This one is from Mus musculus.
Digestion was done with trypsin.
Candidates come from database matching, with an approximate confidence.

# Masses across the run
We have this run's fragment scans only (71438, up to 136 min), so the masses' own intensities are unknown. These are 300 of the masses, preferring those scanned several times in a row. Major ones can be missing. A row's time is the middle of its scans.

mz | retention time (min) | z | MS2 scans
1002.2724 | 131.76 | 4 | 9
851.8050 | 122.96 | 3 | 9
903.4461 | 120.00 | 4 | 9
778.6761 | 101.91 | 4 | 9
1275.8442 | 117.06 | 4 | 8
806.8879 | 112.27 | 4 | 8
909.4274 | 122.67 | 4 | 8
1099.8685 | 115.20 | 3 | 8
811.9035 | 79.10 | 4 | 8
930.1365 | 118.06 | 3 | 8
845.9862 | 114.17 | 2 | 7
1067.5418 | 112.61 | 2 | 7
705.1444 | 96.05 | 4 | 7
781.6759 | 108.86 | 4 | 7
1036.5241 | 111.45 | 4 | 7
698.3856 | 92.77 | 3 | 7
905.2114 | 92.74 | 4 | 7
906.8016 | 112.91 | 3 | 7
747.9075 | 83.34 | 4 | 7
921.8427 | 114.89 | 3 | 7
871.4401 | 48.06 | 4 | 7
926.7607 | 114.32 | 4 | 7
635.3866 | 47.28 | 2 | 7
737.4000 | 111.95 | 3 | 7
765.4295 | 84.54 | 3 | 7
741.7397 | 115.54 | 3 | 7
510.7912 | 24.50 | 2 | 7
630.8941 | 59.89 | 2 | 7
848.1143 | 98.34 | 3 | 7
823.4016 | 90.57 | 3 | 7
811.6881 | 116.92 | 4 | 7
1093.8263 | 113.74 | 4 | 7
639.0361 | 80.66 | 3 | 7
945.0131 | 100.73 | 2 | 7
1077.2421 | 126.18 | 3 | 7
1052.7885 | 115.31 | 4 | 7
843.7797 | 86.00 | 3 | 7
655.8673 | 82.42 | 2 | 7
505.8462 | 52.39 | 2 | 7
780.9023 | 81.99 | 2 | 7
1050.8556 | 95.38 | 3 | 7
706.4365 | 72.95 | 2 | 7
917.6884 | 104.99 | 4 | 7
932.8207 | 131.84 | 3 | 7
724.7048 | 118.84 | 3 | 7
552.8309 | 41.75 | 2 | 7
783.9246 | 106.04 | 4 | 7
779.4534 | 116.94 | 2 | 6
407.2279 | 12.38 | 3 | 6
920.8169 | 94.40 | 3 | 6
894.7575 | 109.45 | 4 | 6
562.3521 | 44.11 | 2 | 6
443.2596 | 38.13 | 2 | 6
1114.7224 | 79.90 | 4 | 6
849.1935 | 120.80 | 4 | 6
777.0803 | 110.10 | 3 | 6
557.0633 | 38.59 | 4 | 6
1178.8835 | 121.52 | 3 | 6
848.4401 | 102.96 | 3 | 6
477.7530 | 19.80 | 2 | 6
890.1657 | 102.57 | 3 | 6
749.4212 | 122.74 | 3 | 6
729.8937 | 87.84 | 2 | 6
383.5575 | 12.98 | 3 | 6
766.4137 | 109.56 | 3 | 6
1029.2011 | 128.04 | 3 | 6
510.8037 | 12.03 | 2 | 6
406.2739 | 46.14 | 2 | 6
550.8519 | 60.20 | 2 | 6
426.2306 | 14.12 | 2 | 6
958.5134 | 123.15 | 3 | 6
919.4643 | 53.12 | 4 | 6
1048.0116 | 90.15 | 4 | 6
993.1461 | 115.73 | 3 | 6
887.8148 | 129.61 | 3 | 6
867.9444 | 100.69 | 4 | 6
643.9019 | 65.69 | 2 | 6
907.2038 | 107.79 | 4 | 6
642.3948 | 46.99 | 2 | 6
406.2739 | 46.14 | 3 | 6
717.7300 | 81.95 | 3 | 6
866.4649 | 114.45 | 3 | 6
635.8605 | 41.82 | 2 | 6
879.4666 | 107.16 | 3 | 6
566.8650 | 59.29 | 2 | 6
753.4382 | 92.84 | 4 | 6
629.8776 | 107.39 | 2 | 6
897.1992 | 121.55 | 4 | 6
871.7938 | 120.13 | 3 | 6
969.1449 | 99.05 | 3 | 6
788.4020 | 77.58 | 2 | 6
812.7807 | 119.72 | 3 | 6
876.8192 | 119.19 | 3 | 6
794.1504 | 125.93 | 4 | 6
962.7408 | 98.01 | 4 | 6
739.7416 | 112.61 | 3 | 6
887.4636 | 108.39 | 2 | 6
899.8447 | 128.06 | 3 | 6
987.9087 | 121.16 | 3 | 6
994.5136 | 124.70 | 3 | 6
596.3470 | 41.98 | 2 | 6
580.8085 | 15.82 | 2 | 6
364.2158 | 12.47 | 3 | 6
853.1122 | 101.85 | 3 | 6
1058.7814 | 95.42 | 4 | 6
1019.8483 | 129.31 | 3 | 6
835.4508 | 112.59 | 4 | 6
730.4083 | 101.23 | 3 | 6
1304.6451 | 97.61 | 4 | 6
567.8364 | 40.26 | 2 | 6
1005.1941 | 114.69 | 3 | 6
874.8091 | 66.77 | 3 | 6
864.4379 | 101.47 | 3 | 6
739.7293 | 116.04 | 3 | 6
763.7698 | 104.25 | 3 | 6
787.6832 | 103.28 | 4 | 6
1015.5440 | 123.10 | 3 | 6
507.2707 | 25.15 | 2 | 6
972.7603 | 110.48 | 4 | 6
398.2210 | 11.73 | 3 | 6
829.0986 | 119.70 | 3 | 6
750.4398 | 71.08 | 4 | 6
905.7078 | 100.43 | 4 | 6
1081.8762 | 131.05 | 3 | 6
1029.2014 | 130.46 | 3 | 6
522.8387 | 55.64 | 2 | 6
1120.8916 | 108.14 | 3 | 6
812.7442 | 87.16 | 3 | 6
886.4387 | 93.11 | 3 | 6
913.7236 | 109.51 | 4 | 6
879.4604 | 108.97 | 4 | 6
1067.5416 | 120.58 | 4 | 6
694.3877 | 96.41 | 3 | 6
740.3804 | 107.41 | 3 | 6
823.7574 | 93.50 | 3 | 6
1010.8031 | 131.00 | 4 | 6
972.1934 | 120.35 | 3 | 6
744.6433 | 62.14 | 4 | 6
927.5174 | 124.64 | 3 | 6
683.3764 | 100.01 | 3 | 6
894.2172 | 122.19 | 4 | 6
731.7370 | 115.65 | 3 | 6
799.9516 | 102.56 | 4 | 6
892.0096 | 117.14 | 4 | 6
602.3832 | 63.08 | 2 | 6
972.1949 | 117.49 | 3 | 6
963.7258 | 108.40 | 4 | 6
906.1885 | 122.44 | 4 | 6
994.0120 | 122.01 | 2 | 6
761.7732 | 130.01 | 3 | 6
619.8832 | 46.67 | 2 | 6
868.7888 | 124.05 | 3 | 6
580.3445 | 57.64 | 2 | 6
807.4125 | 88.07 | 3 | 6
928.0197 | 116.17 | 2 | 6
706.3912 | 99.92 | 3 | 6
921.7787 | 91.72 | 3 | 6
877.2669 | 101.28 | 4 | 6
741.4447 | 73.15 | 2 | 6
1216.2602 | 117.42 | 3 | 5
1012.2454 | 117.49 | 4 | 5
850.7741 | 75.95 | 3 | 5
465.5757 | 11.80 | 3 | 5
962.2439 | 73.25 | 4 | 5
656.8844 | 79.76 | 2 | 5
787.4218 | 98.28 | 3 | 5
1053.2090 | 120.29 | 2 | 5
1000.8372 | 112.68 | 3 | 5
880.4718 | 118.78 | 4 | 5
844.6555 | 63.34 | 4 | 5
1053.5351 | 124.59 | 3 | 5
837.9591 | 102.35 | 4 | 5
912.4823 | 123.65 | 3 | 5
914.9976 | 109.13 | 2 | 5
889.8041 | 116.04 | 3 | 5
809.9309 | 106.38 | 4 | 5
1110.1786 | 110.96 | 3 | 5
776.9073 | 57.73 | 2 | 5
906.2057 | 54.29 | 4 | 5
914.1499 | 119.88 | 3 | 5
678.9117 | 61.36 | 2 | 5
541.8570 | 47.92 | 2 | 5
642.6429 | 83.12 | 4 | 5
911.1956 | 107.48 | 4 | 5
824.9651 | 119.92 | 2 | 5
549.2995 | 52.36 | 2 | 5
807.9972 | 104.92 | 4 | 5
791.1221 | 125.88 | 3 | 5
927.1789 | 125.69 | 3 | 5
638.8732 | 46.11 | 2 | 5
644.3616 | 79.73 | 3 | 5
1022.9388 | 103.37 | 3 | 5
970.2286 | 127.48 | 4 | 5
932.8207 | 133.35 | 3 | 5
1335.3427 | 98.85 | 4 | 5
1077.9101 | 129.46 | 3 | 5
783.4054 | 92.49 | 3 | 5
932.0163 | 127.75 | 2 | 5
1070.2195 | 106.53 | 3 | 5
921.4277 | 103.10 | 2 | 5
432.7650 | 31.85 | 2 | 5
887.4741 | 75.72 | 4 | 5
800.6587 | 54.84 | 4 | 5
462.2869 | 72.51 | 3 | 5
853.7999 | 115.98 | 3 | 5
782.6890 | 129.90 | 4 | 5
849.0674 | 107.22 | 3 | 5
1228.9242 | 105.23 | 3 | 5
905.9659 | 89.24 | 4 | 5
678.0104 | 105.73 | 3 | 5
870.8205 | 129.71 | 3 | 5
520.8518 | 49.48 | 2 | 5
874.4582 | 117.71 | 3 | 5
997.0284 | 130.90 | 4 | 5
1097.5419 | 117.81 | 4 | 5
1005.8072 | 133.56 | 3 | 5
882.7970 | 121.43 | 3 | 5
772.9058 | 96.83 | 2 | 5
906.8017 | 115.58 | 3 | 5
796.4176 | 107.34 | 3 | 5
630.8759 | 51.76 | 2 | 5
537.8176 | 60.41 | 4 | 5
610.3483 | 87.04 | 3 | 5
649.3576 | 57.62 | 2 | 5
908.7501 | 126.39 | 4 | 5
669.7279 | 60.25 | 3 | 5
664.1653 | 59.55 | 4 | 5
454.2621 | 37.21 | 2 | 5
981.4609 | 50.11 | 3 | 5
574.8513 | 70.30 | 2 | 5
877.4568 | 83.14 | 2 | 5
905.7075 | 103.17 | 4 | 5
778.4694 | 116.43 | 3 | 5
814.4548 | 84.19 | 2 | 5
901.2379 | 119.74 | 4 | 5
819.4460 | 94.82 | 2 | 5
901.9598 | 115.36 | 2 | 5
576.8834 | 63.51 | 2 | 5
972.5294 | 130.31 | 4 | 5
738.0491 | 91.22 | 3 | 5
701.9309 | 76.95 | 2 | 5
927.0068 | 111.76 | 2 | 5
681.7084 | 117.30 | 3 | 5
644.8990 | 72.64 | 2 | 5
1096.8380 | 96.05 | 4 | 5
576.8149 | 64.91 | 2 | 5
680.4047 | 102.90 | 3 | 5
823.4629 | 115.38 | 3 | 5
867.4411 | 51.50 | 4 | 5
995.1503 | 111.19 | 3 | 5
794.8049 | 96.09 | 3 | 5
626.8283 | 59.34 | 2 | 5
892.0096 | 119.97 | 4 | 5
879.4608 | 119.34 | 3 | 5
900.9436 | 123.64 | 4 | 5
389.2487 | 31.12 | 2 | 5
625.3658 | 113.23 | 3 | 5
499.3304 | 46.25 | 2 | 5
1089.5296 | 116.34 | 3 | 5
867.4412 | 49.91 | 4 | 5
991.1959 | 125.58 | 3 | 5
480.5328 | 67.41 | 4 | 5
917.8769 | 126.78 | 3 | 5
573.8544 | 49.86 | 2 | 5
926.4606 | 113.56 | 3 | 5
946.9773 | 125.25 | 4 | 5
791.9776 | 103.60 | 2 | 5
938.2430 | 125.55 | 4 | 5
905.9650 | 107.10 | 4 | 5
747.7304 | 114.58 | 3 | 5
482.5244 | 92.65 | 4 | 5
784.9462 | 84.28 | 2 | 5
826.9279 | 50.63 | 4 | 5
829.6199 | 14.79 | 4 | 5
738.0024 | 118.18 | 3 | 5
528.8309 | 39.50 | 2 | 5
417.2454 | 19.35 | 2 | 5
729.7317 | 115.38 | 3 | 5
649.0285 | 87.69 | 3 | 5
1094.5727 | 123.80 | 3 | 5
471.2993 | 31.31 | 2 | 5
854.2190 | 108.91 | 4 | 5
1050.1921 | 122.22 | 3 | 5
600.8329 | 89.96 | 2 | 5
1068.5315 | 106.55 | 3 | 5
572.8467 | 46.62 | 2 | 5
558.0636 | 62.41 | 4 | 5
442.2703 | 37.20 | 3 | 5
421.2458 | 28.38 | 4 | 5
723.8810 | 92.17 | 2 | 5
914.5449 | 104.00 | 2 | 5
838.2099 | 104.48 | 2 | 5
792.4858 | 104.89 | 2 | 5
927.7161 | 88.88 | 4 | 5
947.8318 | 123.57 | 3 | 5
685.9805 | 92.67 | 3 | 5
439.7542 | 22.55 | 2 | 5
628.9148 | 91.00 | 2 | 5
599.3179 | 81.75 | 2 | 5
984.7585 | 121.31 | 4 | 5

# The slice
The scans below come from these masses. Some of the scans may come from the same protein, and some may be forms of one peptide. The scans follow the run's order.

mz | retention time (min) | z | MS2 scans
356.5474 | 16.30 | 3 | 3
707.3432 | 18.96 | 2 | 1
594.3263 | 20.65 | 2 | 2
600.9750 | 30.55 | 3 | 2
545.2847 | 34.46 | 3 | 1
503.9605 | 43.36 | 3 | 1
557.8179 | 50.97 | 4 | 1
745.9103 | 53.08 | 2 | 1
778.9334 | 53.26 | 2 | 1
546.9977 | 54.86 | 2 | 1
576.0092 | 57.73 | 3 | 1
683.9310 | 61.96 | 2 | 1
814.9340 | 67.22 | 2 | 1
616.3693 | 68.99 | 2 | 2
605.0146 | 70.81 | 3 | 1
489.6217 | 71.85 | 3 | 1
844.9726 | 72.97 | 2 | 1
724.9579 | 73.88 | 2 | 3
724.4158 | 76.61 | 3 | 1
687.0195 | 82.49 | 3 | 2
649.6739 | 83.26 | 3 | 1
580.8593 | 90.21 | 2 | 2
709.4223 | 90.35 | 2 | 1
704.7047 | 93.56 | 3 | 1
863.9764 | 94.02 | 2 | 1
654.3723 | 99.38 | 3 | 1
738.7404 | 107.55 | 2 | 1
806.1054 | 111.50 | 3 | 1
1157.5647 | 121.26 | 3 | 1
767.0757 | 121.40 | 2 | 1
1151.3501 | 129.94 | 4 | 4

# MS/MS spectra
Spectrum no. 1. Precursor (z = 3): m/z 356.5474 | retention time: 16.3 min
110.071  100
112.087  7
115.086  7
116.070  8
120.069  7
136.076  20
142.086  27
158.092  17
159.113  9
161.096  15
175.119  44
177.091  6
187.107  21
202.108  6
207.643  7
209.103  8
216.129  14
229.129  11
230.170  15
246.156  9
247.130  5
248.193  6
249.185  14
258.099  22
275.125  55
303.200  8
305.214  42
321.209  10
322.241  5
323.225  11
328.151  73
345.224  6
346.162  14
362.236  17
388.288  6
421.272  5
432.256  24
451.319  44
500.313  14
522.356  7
Annotated peaks: 110.071: immonium H | 247.130: a2 | 275.125: b2 | 305.214: cleaved tag | 328.151: b3-H2O | 346.162: b3 | 451.319: y1 | 522.356: y2
Proposed peptides:
  HHAISAK[TMTpro], 0.95
Protein: Calnexin (Canx, P35564)

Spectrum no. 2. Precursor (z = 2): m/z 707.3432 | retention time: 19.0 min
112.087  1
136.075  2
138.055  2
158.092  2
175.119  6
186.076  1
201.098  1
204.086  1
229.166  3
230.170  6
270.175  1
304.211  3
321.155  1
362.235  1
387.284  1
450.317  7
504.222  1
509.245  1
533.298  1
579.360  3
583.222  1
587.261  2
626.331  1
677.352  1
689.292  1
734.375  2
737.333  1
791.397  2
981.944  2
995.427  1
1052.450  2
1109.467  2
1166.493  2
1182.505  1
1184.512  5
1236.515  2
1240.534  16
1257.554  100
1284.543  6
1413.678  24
Annotated peaks: 112.087: immonium R-NH3 | 136.075: immonium Y | 158.092: y1-NH3 | 175.119: y1 | 321.155: y2-NH3 | 362.235: b1 | 509.245: y4 | 533.298: b4 | 677.352: b6 | 734.375: b7 | 737.333: y8 | 791.397: b8 | 995.427: y12 | 1052.450: y13 | 1413.678: precursor
Proposed peptides:
  [TMTpro]-GGGGGSGGGGGNYR, 0.90
Protein: Heterogeneous nuclear ribonucleoprotein U-like protein 1 (Hnrnpul1, Q8VDM6)

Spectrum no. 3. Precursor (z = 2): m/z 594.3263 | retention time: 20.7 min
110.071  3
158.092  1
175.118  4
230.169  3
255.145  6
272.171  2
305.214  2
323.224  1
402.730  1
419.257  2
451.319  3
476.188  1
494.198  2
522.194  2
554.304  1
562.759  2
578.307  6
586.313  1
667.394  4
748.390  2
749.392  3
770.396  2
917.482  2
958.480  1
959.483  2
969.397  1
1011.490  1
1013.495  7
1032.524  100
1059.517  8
Annotated peaks: 158.092: y1-NH3 | 175.118: y1 | 255.145: y2-NH3 | 272.171: y2 | 305.214: cleaved tag | 419.257: b1 | 554.304: y6 | 748.390: b5
Proposed peptides:
  [TMTpro]-NSQGGPAPR, 0.90
Protein: Trinucleotide repeat-containing gene 6B protein (Tnrc6b, Q8BKI2)

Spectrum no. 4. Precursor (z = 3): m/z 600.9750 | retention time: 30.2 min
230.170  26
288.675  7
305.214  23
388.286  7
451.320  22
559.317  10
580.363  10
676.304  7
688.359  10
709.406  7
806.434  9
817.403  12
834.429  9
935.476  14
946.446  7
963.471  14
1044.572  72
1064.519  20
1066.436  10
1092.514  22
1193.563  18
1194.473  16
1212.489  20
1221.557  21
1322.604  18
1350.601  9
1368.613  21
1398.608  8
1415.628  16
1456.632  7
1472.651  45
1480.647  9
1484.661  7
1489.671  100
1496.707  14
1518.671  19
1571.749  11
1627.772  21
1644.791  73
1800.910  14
Annotated peaks: 288.675: b2++ | 305.214: cleaved tag | 451.320: y1 | 559.317: b2-NH3 | 580.363: y2 | 688.359: b3-NH3 | 709.406: y3 | 806.434: a4 | 817.403: b4-NH3 | 834.429: b4 | 935.476: a5 | 946.446: b5-NH3 | 963.471: b5 | 1064.519: a6 | 1092.514: b6 | 1193.563: a7 | 1221.557: b7 | 1322.604: y8-H2O | 1350.601: b8 | 1800.910: precursor
Proposed peptides:
  [TMTpro]-RDEEEEEEK[TMTpro], 0.99
Protein: Calnexin (Canx, P35564)

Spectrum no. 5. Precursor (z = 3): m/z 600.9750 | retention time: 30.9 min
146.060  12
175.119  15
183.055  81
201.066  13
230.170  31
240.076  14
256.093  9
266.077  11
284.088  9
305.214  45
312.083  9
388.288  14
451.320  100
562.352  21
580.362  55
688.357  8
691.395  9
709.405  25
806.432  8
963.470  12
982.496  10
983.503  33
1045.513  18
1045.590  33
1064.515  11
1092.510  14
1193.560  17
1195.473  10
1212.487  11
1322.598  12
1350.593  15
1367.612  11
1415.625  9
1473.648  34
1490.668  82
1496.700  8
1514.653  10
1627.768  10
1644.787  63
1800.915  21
Same precursor as scan 4. Shared peaks include that scan's b5, b6, b8, y1, y2 and y3.
Annotated peaks: 305.214: cleaved tag | 451.320: y1 | 562.352: y2-H2O | 580.362: y2 | 688.357: b3-NH3 | 691.395: y3-H2O | 709.405: y3 | 963.470: b5 | 1064.515: a6 | 1092.510: b6 | 1322.598: y8-H2O | 1350.593: b8 | 1800.915: precursor
Proposed peptides:
  [TMTpro]-RDEEEEEEK[TMTpro], 0.99
Protein: Calnexin (Canx, P35564)

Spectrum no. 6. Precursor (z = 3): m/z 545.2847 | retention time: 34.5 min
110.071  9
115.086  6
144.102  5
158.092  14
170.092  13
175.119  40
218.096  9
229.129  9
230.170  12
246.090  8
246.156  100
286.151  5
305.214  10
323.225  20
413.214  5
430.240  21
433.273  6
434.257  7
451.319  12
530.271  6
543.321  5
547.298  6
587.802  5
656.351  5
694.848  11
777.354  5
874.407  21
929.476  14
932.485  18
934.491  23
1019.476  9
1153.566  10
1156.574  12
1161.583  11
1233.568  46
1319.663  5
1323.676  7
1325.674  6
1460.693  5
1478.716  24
Annotated peaks: 158.092: y1-NH3 | 175.119: y1 | 229.129: y2-NH3 | 246.156: y2 | 305.214: cleaved tag | 433.273: b2 | 587.802: b9++ | 694.848: b11++ | 777.354: y7 | 874.407: y8 | 1156.574: b9-H2O
Proposed peptides:
  [TMTpro]-GAGNRPGMEVDAR, 0.99
Protein: Dihydropyrimidinase-like 3 (Dpysl3, E9PWE8)

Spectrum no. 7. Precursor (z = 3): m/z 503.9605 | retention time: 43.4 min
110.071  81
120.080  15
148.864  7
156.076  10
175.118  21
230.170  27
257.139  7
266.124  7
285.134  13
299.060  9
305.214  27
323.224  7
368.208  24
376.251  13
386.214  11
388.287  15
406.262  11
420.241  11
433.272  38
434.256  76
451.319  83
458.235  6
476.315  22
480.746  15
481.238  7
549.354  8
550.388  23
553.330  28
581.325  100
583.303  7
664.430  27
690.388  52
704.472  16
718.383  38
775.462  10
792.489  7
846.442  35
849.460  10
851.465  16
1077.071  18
Annotated peaks: 110.071: immonium H | 120.080: immonium F | 257.139: internal FH-CO | 266.124: internal HQ | 285.134: internal FH | 305.214: cleaved tag | 406.262: a1 | 434.256: b1 | 451.319: y1 | 480.746: b5++ | 550.388: y2 | 553.330: a2 | 581.325: b2 | 664.430: y3 | 690.388: a3 | 718.383: b3 | 775.462: y4-NH3 | 792.489: y4 | 846.442: b4
Proposed peptides:
  [TMTpro]-EFHQNVK[TMTpro], 0.99
Protein: Cysteine and histidine-rich domain-containing protein 1 (Chordc1, Q9D1P4)

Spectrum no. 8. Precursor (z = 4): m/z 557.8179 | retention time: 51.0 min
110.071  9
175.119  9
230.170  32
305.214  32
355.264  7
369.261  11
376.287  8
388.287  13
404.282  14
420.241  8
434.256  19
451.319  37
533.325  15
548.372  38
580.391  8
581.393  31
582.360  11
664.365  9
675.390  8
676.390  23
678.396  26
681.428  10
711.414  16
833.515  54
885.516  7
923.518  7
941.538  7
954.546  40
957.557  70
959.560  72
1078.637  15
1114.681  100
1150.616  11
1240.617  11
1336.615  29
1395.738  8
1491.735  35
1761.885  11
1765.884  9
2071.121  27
Annotated peaks: 305.214: cleaved tag | 369.261: b1++ | 451.319: y1 | 548.372: y2 | 833.515: y4 | 1078.637: b4 | 1150.616: y6 | 1395.738: b6 | 1491.735: y9
Proposed peptides:
  [TMTpro]-K[TMTpro]PEDW[Oxidation]DERPK[TMTpro], 0.75
  something unlisted, 0.25
Protein: Calnexin (Canx, P35564), if the peptide is right

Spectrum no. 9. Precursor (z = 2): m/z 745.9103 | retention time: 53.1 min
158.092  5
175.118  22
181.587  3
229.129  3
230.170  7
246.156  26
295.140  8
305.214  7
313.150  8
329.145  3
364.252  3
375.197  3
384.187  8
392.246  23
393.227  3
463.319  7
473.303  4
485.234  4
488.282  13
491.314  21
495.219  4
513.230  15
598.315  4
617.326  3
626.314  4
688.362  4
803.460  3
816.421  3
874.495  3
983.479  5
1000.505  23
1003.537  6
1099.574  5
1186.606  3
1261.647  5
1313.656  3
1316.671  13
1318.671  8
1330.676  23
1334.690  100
Annotated peaks: 158.092: y1-NH3 | 175.118: y1 | 229.129: y2-NH3 | 246.156: y2 | 295.140: internal PSQ-H2O | 305.214: cleaved tag | 313.150: internal PSQ | 329.145: internal QAE | 364.252: a1 | 375.197: y3 | 384.187: internal PSQA | 392.246: b1 | 463.319: a2 | 473.303: b2-H2O | 488.282: y4 | 491.314: b2 | 513.230: internal PSQAE | 617.326: y5 | 626.314: internal PSQAEI | 688.362: y6 | 803.460: b5 | 816.421: y7 | 874.495: b6 | 983.479: y9-NH3 | 1000.505: y9 | 1003.537: b7 | 1099.574: y10
Proposed peptides:
  [TMTpro]-SVPSQAEIEAR, 0.99
Protein: Abscission/NoCut checkpoint regulator (Zfyve19, Q9DAZ9)

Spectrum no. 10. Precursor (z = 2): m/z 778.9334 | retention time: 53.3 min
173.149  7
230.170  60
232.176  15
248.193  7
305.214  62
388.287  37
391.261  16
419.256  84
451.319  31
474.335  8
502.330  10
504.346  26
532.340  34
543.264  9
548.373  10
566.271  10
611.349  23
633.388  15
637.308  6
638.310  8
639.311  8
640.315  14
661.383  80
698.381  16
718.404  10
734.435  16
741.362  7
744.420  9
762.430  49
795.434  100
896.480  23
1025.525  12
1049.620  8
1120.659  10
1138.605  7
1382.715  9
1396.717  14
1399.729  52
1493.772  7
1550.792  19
Annotated peaks: 305.214: cleaved tag | 391.261: a1 | 419.256: b1 | 451.319: y1 | 504.346: a2 | 532.340: b2 | 611.349: y2 | 633.388: a3 | 661.383: b3 | 698.381: y3 | 734.435: a4 | 744.420: b4-H2O | 762.430: b4 | 795.434: y4 | 896.480: y5 | 1025.525: y6 | 1138.605: y7
Proposed peptides:
  [TMTpro]-NLETPSC[Carbamidomethyl]K[TMTpro], 0.99
Protein: Adenylate kinase 2, mitochondrial (Ak2, Q9WTP6)

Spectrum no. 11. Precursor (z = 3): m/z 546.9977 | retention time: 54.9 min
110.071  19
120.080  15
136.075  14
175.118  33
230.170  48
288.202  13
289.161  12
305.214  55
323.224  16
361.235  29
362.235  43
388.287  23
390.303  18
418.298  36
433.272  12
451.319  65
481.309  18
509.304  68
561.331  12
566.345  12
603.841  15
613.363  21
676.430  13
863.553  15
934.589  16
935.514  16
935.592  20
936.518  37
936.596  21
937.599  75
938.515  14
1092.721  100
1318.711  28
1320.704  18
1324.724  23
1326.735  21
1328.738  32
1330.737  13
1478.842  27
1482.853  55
Annotated peaks: 305.214: cleaved tag | 361.235: y3++ | 390.303: a1 | 418.298: b1 | 451.319: y1
Proposed peptides:
  [TMTpro]-LLNTGDNRK[TMTpro], 0.90
Protein: Small ribosomal subunit protein mS39 (Ptcd3, Q14C51)

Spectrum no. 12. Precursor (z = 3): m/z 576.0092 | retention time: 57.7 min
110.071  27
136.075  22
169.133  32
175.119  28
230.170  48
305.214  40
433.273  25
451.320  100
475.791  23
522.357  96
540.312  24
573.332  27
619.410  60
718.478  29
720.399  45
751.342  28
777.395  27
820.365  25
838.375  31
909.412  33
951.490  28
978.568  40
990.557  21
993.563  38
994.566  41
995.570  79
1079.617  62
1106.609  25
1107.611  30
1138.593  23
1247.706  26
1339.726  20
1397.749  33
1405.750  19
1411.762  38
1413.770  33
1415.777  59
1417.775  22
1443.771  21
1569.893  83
Annotated peaks: 305.214: cleaved tag | 451.320: y1 | 522.357: y2 | 573.332: b2-NH3 | 619.410: y3 | 720.399: b3-NH3 | 978.568: b5 | 1079.617: a6 | 1107.611: b6 | 1247.706: y8-H2O
Proposed peptides:
  [TMTpro]-REFIQEPAK[TMTpro], 0.99
Protein: Protein arginine N-methyltransferase 5 (Prmt5, Q8CIG8)

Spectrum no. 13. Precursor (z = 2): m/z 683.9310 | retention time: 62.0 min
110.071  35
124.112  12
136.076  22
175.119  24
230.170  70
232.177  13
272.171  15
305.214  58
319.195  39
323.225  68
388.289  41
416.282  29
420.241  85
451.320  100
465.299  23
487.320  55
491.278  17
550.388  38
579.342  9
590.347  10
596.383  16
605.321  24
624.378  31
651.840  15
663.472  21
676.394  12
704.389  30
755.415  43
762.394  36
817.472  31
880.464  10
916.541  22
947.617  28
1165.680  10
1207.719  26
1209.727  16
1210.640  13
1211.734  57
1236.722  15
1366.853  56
Annotated peaks: 305.214: cleaved tag | 420.241: b1 | 451.320: y1 | 491.278: b2 | 550.388: y2 | 605.321: b3 | 663.472: y3 | 676.394: a4 | 704.389: b4 | 817.472: b5 | 916.541: b6 | 947.617: y6 | 1366.853: precursor
Proposed peptides:
  [TMTpro]-DANVIVK[TMTpro], 0.30
  [TMTpro]-DANIVVK[TMTpro], 0.25
  something unlisted, 0.45
These differ by one swap of neighbours.

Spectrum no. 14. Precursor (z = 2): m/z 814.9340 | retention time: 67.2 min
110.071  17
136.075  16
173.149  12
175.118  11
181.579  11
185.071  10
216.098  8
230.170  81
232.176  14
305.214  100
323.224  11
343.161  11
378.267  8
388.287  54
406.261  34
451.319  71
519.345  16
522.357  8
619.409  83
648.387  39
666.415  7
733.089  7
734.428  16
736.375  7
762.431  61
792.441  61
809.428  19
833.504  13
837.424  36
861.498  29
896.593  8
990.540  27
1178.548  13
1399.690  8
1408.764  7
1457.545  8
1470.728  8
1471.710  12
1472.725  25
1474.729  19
Annotated peaks: -
Proposed peptides: unassigned
Seems to contain ions of: [TMTpro]-TLENVEVNGEK[TMTpro]PAK[TMTpro] [z=3] - 451.319: y1 | 519.345: b2 | 522.357: y2 | 619.409: y3 | 648.387: b3 | 762.431: b4 | 861.498: b5 | 990.540: b6

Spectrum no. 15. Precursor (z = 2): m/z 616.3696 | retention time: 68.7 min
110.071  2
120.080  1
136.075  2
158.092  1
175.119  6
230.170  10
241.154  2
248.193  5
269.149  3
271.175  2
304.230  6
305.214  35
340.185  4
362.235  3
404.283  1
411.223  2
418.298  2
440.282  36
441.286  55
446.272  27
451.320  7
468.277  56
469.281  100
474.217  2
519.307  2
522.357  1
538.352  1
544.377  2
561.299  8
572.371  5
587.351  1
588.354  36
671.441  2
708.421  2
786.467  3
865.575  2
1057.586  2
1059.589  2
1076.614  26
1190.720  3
Annotated peaks: 158.092: y1-NH3 | 175.119: y1 | 271.175: y2-NH3 | 305.214: cleaved tag | 362.235: b1 | 446.272: y4 | 544.377: a3 | 561.299: y5 | 572.371: b3 | 671.441: b4 | 786.467: b5
Proposed peptides:
  [TMTpro]-GPLVN[Deamidated]ASLR, 0.99
Protein: Protein arginine N-methyltransferase 5 (Prmt5, Q8CIG8)

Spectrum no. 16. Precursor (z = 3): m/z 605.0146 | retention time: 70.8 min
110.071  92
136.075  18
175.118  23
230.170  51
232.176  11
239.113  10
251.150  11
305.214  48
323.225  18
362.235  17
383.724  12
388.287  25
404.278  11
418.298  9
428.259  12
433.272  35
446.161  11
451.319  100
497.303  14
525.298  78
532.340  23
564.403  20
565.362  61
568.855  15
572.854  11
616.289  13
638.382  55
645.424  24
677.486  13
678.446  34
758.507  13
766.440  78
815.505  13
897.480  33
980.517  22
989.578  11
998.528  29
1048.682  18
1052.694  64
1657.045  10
Annotated peaks: 110.071: immonium H | 136.075: immonium Y | 239.113: internal TH | 251.150: internal HL | 305.214: cleaved tag | 362.235: b1 | 451.319: y1 | 497.303: a2 | 525.298: b2 | 565.362: y2 | 638.382: b3 | 678.446: y3 | 766.440: b4 | 815.505: y4 | 897.480: b5 | 980.517: b6-H2O | 998.528: b6
Proposed peptides:
  [TMTpro]-GYIQMTHLNK[TMTpro], 0.99
Protein: Multidrug resistance-associated protein 1 (Abcc1, O35379)

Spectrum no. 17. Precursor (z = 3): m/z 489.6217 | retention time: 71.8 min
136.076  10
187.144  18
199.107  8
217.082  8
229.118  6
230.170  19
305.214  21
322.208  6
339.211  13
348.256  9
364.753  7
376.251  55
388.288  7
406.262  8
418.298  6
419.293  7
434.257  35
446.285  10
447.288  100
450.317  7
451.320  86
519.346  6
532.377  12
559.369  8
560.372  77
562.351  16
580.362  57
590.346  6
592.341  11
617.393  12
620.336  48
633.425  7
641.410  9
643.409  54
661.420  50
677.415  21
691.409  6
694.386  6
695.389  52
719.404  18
Annotated peaks: 305.214: cleaved tag | 339.211: y3++ | 406.262: a1 | 434.257: b1 | 451.320: y1 | 562.351: y2-H2O | 580.362: y2 | 592.341: a2 | 620.336: b2 | 677.415: y3 | 691.409: a3 | 719.404: b3
Proposed peptides:
  [TMTpro]-EWVAPEK[TMTpro], 0.99
Protein: Protein arginine N-methyltransferase 5 (Prmt5, Q8CIG8)

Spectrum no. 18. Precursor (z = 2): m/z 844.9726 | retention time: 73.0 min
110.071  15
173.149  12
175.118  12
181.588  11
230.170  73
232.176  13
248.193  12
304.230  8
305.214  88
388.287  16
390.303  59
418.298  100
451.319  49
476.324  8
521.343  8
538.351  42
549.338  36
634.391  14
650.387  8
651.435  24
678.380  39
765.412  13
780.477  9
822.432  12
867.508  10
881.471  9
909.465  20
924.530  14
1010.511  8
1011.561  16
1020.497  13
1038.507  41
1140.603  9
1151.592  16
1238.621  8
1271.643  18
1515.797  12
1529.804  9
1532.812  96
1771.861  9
Annotated peaks: 305.214: cleaved tag | 390.303: a1 | 418.298: b1 | 451.319: y1 | 521.343: a2 | 538.351: y2 | 549.338: b2 | 650.387: a3 | 651.435: y3 | 678.380: b3 | 765.412: b4 | 780.477: y4 | 822.432: b5 | 867.508: y5 | 881.471: a6 | 909.465: b6 | 924.530: y6 | 1010.511: a7 | 1011.561: y7 | 1020.497: b7-H2O | 1038.507: b7 | 1140.603: y8 | 1151.592: b8 | 1238.621: b9 | 1271.643: y9
Proposed peptides:
  [TMTpro]-IMESGSELSK[TMTpro], 0.99
Protein: CCR4-NOT transcription complex subunit 9 (Cnot9, Q9JKY0)

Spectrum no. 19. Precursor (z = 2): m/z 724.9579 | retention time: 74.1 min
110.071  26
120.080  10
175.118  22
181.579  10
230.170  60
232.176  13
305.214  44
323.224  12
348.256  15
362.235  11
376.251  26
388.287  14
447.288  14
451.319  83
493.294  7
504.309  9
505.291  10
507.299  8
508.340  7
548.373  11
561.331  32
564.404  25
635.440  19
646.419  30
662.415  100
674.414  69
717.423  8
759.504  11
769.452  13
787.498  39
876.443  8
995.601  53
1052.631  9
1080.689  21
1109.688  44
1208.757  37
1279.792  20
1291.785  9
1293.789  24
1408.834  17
Annotated peaks: 305.214: cleaved tag | 348.256: a1 | 376.251: b1 | 447.288: b2 | 451.319: y1 | 504.309: b3 | 508.340: y2 | 561.331: b4 | 646.419: a5 | 662.415: y4 | 674.414: b5 | 759.504: a6 | 787.498: b6
Proposed peptides:
  [TMTpro]-AAGGLLPGGK[TMTpro], 0.99
Protein: Striatin-interacting protein 1 (Strip1, Q8C079)

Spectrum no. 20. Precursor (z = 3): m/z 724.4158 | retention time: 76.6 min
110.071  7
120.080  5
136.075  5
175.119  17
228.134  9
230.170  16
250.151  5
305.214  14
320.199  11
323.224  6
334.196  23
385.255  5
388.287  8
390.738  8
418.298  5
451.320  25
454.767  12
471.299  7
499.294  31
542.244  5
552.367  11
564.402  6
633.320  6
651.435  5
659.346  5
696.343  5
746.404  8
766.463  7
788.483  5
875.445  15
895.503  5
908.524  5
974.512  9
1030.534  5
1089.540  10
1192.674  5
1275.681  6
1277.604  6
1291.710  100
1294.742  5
Annotated peaks: 110.071: immonium H | 250.151: b2++ | 305.214: cleaved tag | 334.196: b4++ | 390.738: b5++ | 451.320: y1 | 454.767: b6++ | 471.299: a2 | 499.294: b2 | 542.244: internal PSLED | 552.367: y2 | 651.435: y3 | 766.463: y4 | 895.503: y5 | 908.524: b6 | 1192.674: y8
Proposed peptides:
  [TMTpro]-GHPALQAPSLEDVTK[TMTpro], 0.99
Protein: Rho guanine nucleotide exchange factor 17 (Arhgef17, Q80U35)

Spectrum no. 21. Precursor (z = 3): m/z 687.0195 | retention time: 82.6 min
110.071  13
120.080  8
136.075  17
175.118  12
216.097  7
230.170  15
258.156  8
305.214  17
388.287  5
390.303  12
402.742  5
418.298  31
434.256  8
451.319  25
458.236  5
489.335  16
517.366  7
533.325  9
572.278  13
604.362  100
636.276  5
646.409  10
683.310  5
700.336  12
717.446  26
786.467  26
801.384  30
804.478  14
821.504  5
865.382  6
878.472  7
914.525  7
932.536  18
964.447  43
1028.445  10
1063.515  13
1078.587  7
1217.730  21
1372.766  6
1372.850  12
Annotated peaks: 136.075: immonium Y | 175.118: y1 | 216.097: internal SQ | 258.156: y2-CH4SO | 305.214: cleaved tag | 390.303: a1 | 418.298: b1 | 458.236: y4-CH4SO | 489.335: b2 | 572.278: y5-CH4SO | 604.362: b3 | 636.276: y5 | 700.336: y6-CH4SO | 717.446: b4 | 786.467: b5-H2O | 801.384: y7-CH4SO | 804.478: b5 | 865.382: y7 | 914.525: b6-H2O | 932.536: b6 | 964.447: y8-CH4SO | 1028.445: y8 | 1063.515: y9-CH4SO
Proposed peptides:
  [TMTpro]-IADISQVYTQNAEM[Oxidation]R, 0.99
Protein: Proteasome subunit alpha type-6 (Psma6, Q9QUM9)

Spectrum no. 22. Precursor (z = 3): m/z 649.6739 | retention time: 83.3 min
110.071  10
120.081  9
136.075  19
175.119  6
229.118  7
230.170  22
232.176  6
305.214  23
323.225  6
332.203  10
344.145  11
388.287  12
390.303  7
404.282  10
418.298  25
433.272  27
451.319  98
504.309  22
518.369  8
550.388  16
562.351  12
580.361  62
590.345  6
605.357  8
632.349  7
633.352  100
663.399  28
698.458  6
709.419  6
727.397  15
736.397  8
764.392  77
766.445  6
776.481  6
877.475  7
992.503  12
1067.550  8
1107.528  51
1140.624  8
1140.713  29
Annotated peaks: 229.118: internal LD | 305.214: cleaved tag | 344.145: internal LDD | 433.272: b1 | 451.319: y1 | 504.309: b2 | 562.351: y2-H2O | 580.361: y2 | 605.357: a3 | 633.352: b3 | 663.399: y3-CH4SO | 727.397: y3 | 736.397: a4 | 764.392: b4 | 776.481: y4-CH4SO | 877.475: b5 | 992.503: b6 | 1107.528: b7
Proposed peptides:
  [TMTpro]-QAEMLDDLM[Oxidation]EK[TMTpro], 0.99
Protein: Adenylate kinase 2, mitochondrial (Ak2, Q9WTP6)

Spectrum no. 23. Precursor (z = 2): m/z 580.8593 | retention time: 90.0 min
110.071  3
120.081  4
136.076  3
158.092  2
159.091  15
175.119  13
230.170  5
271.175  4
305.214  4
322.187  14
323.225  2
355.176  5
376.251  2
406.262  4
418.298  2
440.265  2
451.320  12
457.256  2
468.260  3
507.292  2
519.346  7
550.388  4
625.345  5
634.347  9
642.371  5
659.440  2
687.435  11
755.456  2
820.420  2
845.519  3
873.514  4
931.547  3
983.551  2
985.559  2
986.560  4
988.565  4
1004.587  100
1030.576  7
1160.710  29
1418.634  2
Annotated peaks: 158.092: y1-NH3 | 159.091: immonium W | 175.119: y1 | 271.175: y2-NH3 | 305.214: cleaved tag | 355.176: internal PAW | 406.262: b1 | 457.256: y3-NH3 | 468.260: internal LPAW | 519.346: b2 | 625.345: y5-NH3 | 642.371: y5 | 659.440: a4 | 687.435: b4 | 755.456: y6 | 845.519: a5 | 873.514: b5 | 1160.710: precursor
Proposed peptides:
  [TMTpro]-TLPAWIR, 0.99
Protein: Arginine/serine-rich protein PNISR (Pnisr, A2AJT4)

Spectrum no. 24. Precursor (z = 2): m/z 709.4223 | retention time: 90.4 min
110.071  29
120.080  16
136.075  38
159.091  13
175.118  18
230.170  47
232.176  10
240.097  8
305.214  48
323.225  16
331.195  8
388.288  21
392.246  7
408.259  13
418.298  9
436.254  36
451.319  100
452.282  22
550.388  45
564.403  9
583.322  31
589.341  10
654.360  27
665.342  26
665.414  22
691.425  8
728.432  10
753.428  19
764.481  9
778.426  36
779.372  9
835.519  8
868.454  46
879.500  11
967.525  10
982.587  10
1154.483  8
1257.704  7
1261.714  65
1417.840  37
Annotated peaks: 120.080: immonium F | 305.214: cleaved tag | 408.259: a1 | 436.254: b1 | 451.319: y1 | 550.388: y2 | 583.322: b2 | 654.360: b3 | 665.414: y3 | 753.428: b4 | 764.481: y4 | 835.519: y5 | 868.454: b5 | 967.525: b6 | 982.587: y6 | 1417.840: precursor
Proposed peptides:
  [TMTpro]-MFAVDVK[TMTpro], 0.99
Protein: Elongation factor-like GTPase 1 (Efl1, Q8C0D5)

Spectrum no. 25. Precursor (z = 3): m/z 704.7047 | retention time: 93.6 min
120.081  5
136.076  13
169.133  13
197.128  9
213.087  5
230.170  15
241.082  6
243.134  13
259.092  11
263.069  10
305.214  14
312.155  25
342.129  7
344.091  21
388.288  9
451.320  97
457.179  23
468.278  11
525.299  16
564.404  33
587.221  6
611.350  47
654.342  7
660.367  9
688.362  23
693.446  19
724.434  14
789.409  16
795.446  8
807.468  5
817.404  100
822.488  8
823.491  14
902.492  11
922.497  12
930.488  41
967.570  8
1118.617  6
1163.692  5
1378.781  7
Annotated peaks: 136.076: immonium Y | 169.133: internal PV-CO | 197.128: internal PV | 243.134: internal EI | 263.069: internal DM[Oxidation] | 305.214: cleaved tag | 312.155: internal PVD | 451.320: y1 | 468.278: b1 | 525.299: b2 | 611.350: y2 | 660.367: a3 | 688.362: b3 | 724.434: y3 | 789.409: a4 | 807.468: y4-CH4SO | 817.404: b4 | 902.492: a5 | 922.497: y5-CH4SO | 930.488: b5 | 1118.617: y7-CH4SO
Proposed peptides:
  [TMTpro]-YGYEIPVDM[Oxidation]LC[Carbamidomethyl]K[TMTpro], 0.99
Protein: Proteasome subunit alpha type-6 (Psma6, Q9QUM9)

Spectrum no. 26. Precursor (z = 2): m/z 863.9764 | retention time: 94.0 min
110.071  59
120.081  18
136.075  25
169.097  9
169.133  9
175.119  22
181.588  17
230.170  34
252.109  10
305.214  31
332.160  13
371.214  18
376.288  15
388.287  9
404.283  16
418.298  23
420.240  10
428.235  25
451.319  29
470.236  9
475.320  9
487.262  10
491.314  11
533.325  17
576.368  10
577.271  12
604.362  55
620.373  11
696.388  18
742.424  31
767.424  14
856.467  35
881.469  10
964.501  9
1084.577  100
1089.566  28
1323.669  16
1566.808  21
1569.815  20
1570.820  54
Annotated peaks: 120.081: immonium F | 136.075: immonium Y | 175.119: y1 | 305.214: cleaved tag | 332.160: internal SFP | 376.288: a1 | 404.283: b1 | 470.236: y5-NH3 | 487.262: y5 | 491.314: b2 | 620.373: b3-H2O | 1089.566: y11 | 1323.669: y13
Proposed peptides:
  [TMTpro]-VSFPAYLASPAGSR, 0.90
Protein: Rho guanine nucleotide exchange factor 17 (Arhgef17, Q80U35)

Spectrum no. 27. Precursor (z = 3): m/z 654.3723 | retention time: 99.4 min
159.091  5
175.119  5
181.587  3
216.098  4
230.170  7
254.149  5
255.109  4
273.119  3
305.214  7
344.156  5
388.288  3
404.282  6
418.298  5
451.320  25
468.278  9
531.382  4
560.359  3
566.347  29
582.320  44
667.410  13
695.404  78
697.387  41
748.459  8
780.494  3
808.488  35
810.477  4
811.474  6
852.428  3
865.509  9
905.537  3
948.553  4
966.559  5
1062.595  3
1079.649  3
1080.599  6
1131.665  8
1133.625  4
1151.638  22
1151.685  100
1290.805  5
Annotated peaks: 216.098: internal TN | 255.109: internal GTN-H2O | 273.119: internal GTN | 305.214: cleaved tag | 344.156: internal GTNA | 451.320: y1 | 468.278: b1 | 566.347: y2 | 582.320: b2 | 667.410: a3 | 695.404: b3 | 697.387: y3 | 780.494: a4 | 808.488: b4 | 810.477: y4 | 865.509: b5 | 948.553: b6-H2O | 966.559: b6 | 1062.595: b7-H2O | 1080.599: b7 | 1133.625: b8-H2O | 1151.638: b8
Proposed peptides:
  [TMTpro]-YNILGTNAIMDK[TMTpro], 0.99
Protein: Heterogeneous nuclear ribonucleoprotein U-like protein 1 (Hnrnpul1, Q8VDM6)

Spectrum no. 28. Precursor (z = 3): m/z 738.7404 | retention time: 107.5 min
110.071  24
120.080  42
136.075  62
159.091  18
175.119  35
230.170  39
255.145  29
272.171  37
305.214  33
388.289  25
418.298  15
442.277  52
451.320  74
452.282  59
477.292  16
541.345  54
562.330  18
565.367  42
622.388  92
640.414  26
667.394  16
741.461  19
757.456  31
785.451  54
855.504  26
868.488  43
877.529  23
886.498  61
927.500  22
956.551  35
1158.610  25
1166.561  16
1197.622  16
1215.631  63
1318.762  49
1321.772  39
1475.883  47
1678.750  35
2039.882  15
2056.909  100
Annotated peaks: 120.080: immonium F | 136.075: immonium Y | 175.119: y1 | 255.145: y2-NH3 | 272.171: y2 | 305.214: cleaved tag | 442.277: y4 | 452.282: b1 | 541.345: y5 | 565.367: b2 | 622.388: b3 | 640.414: y6 | 741.461: y7 | 757.456: a4 | 785.451: b4 | 855.504: y8 | 868.488: b5-H2O | 886.498: b5 | 956.551: y9 | 1158.610: y11 | 1197.622: y12-H2O | 1215.631: y12
Proposed peptides:
  [TMTpro]-FIGYTLGSDTNTVVGLPR, 0.99
Protein: Striatin-interacting protein 1 (Strip1, Q8C079)

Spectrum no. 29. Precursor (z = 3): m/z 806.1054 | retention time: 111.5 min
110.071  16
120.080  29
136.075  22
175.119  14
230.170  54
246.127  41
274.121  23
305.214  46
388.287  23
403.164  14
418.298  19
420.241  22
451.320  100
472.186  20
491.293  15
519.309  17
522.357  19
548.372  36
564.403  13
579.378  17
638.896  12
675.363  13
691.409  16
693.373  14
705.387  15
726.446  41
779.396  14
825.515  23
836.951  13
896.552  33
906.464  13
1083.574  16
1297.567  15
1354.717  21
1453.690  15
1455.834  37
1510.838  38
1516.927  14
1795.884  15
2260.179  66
Annotated peaks: 305.214: cleaved tag | 420.241: b1 | 451.320: y1 | 522.357: y2 | 906.464: b5 | 1453.690: b10 | 1510.838: y12 | 1795.884: b14
Proposed peptides:
  [TMTpro]-DLNC[Carbamidomethyl]VPEIADTLGAVAK[TMTpro] with a sodium ion in place of a proton (+21.982 Da) (unlocalised), 0.40
  something unlisted, 0.60
Protein: Protein arginine N-methyltransferase 5 (Prmt5, Q8CIG8), if the peptide is right

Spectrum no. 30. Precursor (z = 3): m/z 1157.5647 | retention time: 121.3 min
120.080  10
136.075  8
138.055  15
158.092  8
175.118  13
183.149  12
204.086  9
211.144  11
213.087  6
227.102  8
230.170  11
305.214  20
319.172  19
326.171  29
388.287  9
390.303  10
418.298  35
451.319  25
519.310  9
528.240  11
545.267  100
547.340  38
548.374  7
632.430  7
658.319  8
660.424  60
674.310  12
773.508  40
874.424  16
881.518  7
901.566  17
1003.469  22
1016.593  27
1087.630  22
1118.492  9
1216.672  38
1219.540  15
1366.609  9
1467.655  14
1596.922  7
Annotated peaks: 120.080: immonium F | 158.092: y1-NH3 | 175.118: y1 | 183.149: internal PL-CO | 211.144: internal PL | 227.102: internal EP | 305.214: cleaved tag | 319.172: y3 | 326.171: internal PLD | 390.303: a1 | 418.298: b1 | 528.240: y5-NH3 | 545.267: y5 | 547.340: b2 | 632.430: a3 | 658.319: internal PLDFNA | 660.424: b3 | 674.310: y6 | 773.508: b4 | 874.424: y8 | 901.566: b5 | 1003.469: y9 | 1016.593: b6 | 1087.630: b7 | 1118.492: y10 | 1216.672: b8 | 1219.540: y11 | 1366.609: y12 | 1467.655: y13
Proposed peptides:
  [TMTpro]-IELLQDAEPLDFNAETFTDESLEPESGR with an M+1 precursor, 0.95
Protein: G-protein coupled receptor-associated protein LMBRD2 (Lmbrd2, Q8C561)

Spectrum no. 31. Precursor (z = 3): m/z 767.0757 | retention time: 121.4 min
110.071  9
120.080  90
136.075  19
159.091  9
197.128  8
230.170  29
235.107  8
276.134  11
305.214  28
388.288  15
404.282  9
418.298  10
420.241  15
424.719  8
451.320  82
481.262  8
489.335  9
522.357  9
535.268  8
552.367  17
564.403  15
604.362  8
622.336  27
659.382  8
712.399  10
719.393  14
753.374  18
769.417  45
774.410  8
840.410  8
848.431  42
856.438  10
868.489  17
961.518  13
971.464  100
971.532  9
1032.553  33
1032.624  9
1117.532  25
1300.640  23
Annotated peaks: 120.080: immonium F | 235.107: internal FS | 305.214: cleaved tag | 451.320: y1 | 552.367: y2 | 622.336: b3 | 712.399: y3 | 856.438: b5 | 868.489: y5 | 971.464: b6 | 1300.640: b9-H2O
Proposed peptides:
  [TMTpro]-TTDFSDFLSIVGC[Carbamidomethyl]TK[TMTpro], 0.99
Protein: Cysteine and histidine-rich domain-containing protein 1 (Chordc1, Q9D1P4)

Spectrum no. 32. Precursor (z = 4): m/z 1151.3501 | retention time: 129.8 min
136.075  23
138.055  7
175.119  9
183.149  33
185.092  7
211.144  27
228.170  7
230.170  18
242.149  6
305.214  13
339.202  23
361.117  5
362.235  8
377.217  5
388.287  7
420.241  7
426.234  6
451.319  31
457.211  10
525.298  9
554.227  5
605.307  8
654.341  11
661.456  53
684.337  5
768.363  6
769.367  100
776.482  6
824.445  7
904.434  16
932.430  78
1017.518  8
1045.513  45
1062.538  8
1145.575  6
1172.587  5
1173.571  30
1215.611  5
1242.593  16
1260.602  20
Annotated peaks: 136.075: immonium Y | 183.149: internal PL-CO | 185.092: internal SP | 211.144: internal PL | 242.149: internal LQ | 305.214: cleaved tag | 339.202: internal PLQ | 361.117: internal MDN | 362.235: b1 | 426.234: internal LQSP | 451.319: y1 | 457.211: internal PLMD | 525.298: b2 | 654.341: b3 | 661.456: y3 | 684.337: internal PLMDNL | 769.367: b4 | 776.482: y4 | 824.445: internal FEK[TMTpro]D | 904.434: a5 | 932.430: b5 | 1017.518: a6 | 1045.513: b6 | 1145.575: a7 | 1173.571: b7 | 1242.593: b8-H2O | 1260.602: b8
Proposed peptides:
  [TMTpro]-GYEDYLQSPLQPLMDNLESQTYEVFEK[TMTpro]DPIK[TMTpro], 0.90
Protein: Protein arginine N-methyltransferase 5 (Prmt5, Q8CIG8)

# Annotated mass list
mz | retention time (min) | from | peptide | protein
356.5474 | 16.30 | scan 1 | HHAISAK[TMTpro] | Canx
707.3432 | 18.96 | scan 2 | [TMTpro]-GGGGGSGGGGGNYR | Hnrnpul1
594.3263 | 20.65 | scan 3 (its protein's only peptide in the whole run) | [TMTpro]-NSQGGPAPR | Tnrc6b (rests on one peptide)
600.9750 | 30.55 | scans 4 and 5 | [TMTpro]-RDEEEEEEK[TMTpro] | Canx
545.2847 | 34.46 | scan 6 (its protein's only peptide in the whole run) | [TMTpro]-GAGNRPGMEVDAR | Dpysl3 (rests on one peptide)
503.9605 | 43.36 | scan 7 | [TMTpro]-EFHQNVK[TMTpro] | Chordc1
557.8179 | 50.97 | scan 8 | [TMTpro]-K[TMTpro]PEDW[Oxidation]DERPK[TMTpro] (uncertain) | Canx, if the peptide is right
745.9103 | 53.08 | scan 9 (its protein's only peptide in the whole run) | [TMTpro]-SVPSQAEIEAR | Zfyve19 (rests on one peptide)
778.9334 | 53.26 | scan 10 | [TMTpro]-NLETPSC[Carbamidomethyl]K[TMTpro] | Ak2
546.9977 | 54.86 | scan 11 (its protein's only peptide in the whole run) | [TMTpro]-LLNTGDNRK[TMTpro] | Ptcd3 (rests on one peptide)
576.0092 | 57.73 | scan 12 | [TMTpro]-REFIQEPAK[TMTpro] | Prmt5
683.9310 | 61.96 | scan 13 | [TMTpro]-DANVIVK[TMTpro] (only a guess) | -
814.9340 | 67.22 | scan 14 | not assigned | -
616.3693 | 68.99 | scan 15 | [TMTpro]-GPLVN[Deamidated]ASLR | Prmt5
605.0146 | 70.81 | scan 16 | [TMTpro]-GYIQMTHLNK[TMTpro] | Abcc1
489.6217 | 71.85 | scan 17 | [TMTpro]-EWVAPEK[TMTpro] | Prmt5
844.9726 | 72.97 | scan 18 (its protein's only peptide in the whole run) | [TMTpro]-IMESGSELSK[TMTpro] | Cnot9 (rests on one peptide)
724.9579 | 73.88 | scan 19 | [TMTpro]-AAGGLLPGGK[TMTpro] | Strip1
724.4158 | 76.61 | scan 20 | [TMTpro]-GHPALQAPSLEDVTK[TMTpro] | Arhgef17
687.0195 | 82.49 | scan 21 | [TMTpro]-IADISQVYTQNAEM[Oxidation]R | Psma6
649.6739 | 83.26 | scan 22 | [TMTpro]-QAEMLDDLM[Oxidation]EK[TMTpro] | Ak2
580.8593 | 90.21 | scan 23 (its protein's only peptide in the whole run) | [TMTpro]-TLPAWIR | Pnisr (rests on one peptide)
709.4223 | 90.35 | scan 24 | [TMTpro]-MFAVDVK[TMTpro] | Efl1
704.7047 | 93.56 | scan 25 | [TMTpro]-YGYEIPVDM[Oxidation]LC[Carbamidomethyl]K[TMTpro] | Psma6
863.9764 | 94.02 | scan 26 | [TMTpro]-VSFPAYLASPAGSR | Arhgef17
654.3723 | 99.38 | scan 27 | [TMTpro]-YNILGTNAIMDK[TMTpro] | Hnrnpul1
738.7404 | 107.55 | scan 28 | [TMTpro]-FIGYTLGSDTNTVVGLPR | Strip1
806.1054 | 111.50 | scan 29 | [TMTpro]-DLNC[Carbamidomethyl]VPEIADTLGAVAK[TMTpro] plus a sodium ion in place of a proton (+21.982 Da), site not determined (only a guess) | Prmt5, if the peptide is right
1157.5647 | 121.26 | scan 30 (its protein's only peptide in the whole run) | [TMTpro]-IELLQDAEPLDFNAETFTDESLEPESGR with an M+1 precursor | Lmbrd2 (rests on one peptide)
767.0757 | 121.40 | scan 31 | [TMTpro]-TTDFSDFLSIVGC[Carbamidomethyl]TK[TMTpro] | Chordc1
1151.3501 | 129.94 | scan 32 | [TMTpro]-GYEDYLQSPLQPLMDNLESQTYEVFEK[TMTpro]DPIK[TMTpro] | Prmt5

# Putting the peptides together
- Scans 1, 4 and 5: 2 peptides of Calnexin (Canx, P35564). These scans cover residues 129-135 and 538-546 of its 591 residues. Scan 8 may belong here too.
- Scans 2 and 27: 2 peptides of Heterogeneous nuclear ribonucleoprotein U-like protein 1 (Hnrnpul1, Q8VDM6). These scans cover residues 451-462 and 646-659 of its 859 residues.
- Scans 7 and 31: 2 peptides of Cysteine and histidine-rich domain-containing protein 1 (Chordc1, Q9D1P4). These scans cover residues 47-61 and 275-281 of its 331 residues.
- Scans 10 and 22: 2 peptides of Adenylate kinase 2, mitochondrial (Ak2, Q9WTP6). These scans cover residues 86-93 and 107-117 of its 239 residues.
- Scans 12, 15, 17 and 32: 4 peptides of Protein arginine N-methyltransferase 5 (Prmt5, Q8CIG8). These scans cover residues 52-60, 303-333, 369-377 and 422-428 of its 637 residues. Scan 29 may belong here too.
- Scans 19 and 28: 2 peptides of Striatin-interacting protein 1 (Strip1, Q8C079). These scans cover residues 38-47 and 444-461 of its 837 residues.
- Scans 20 and 26: 2 peptides of Rho guanine nucleotide exchange factor 17 (Arhgef17, Q80U35). These scans cover residues 369-382 and 986-1000 of its 2057 residues.
- Scans 21 and 25: 2 peptides of Proteasome subunit alpha type-6 (Psma6, Q9QUM9). These scans cover residues 105-116 and 118-132 of its 246 residues.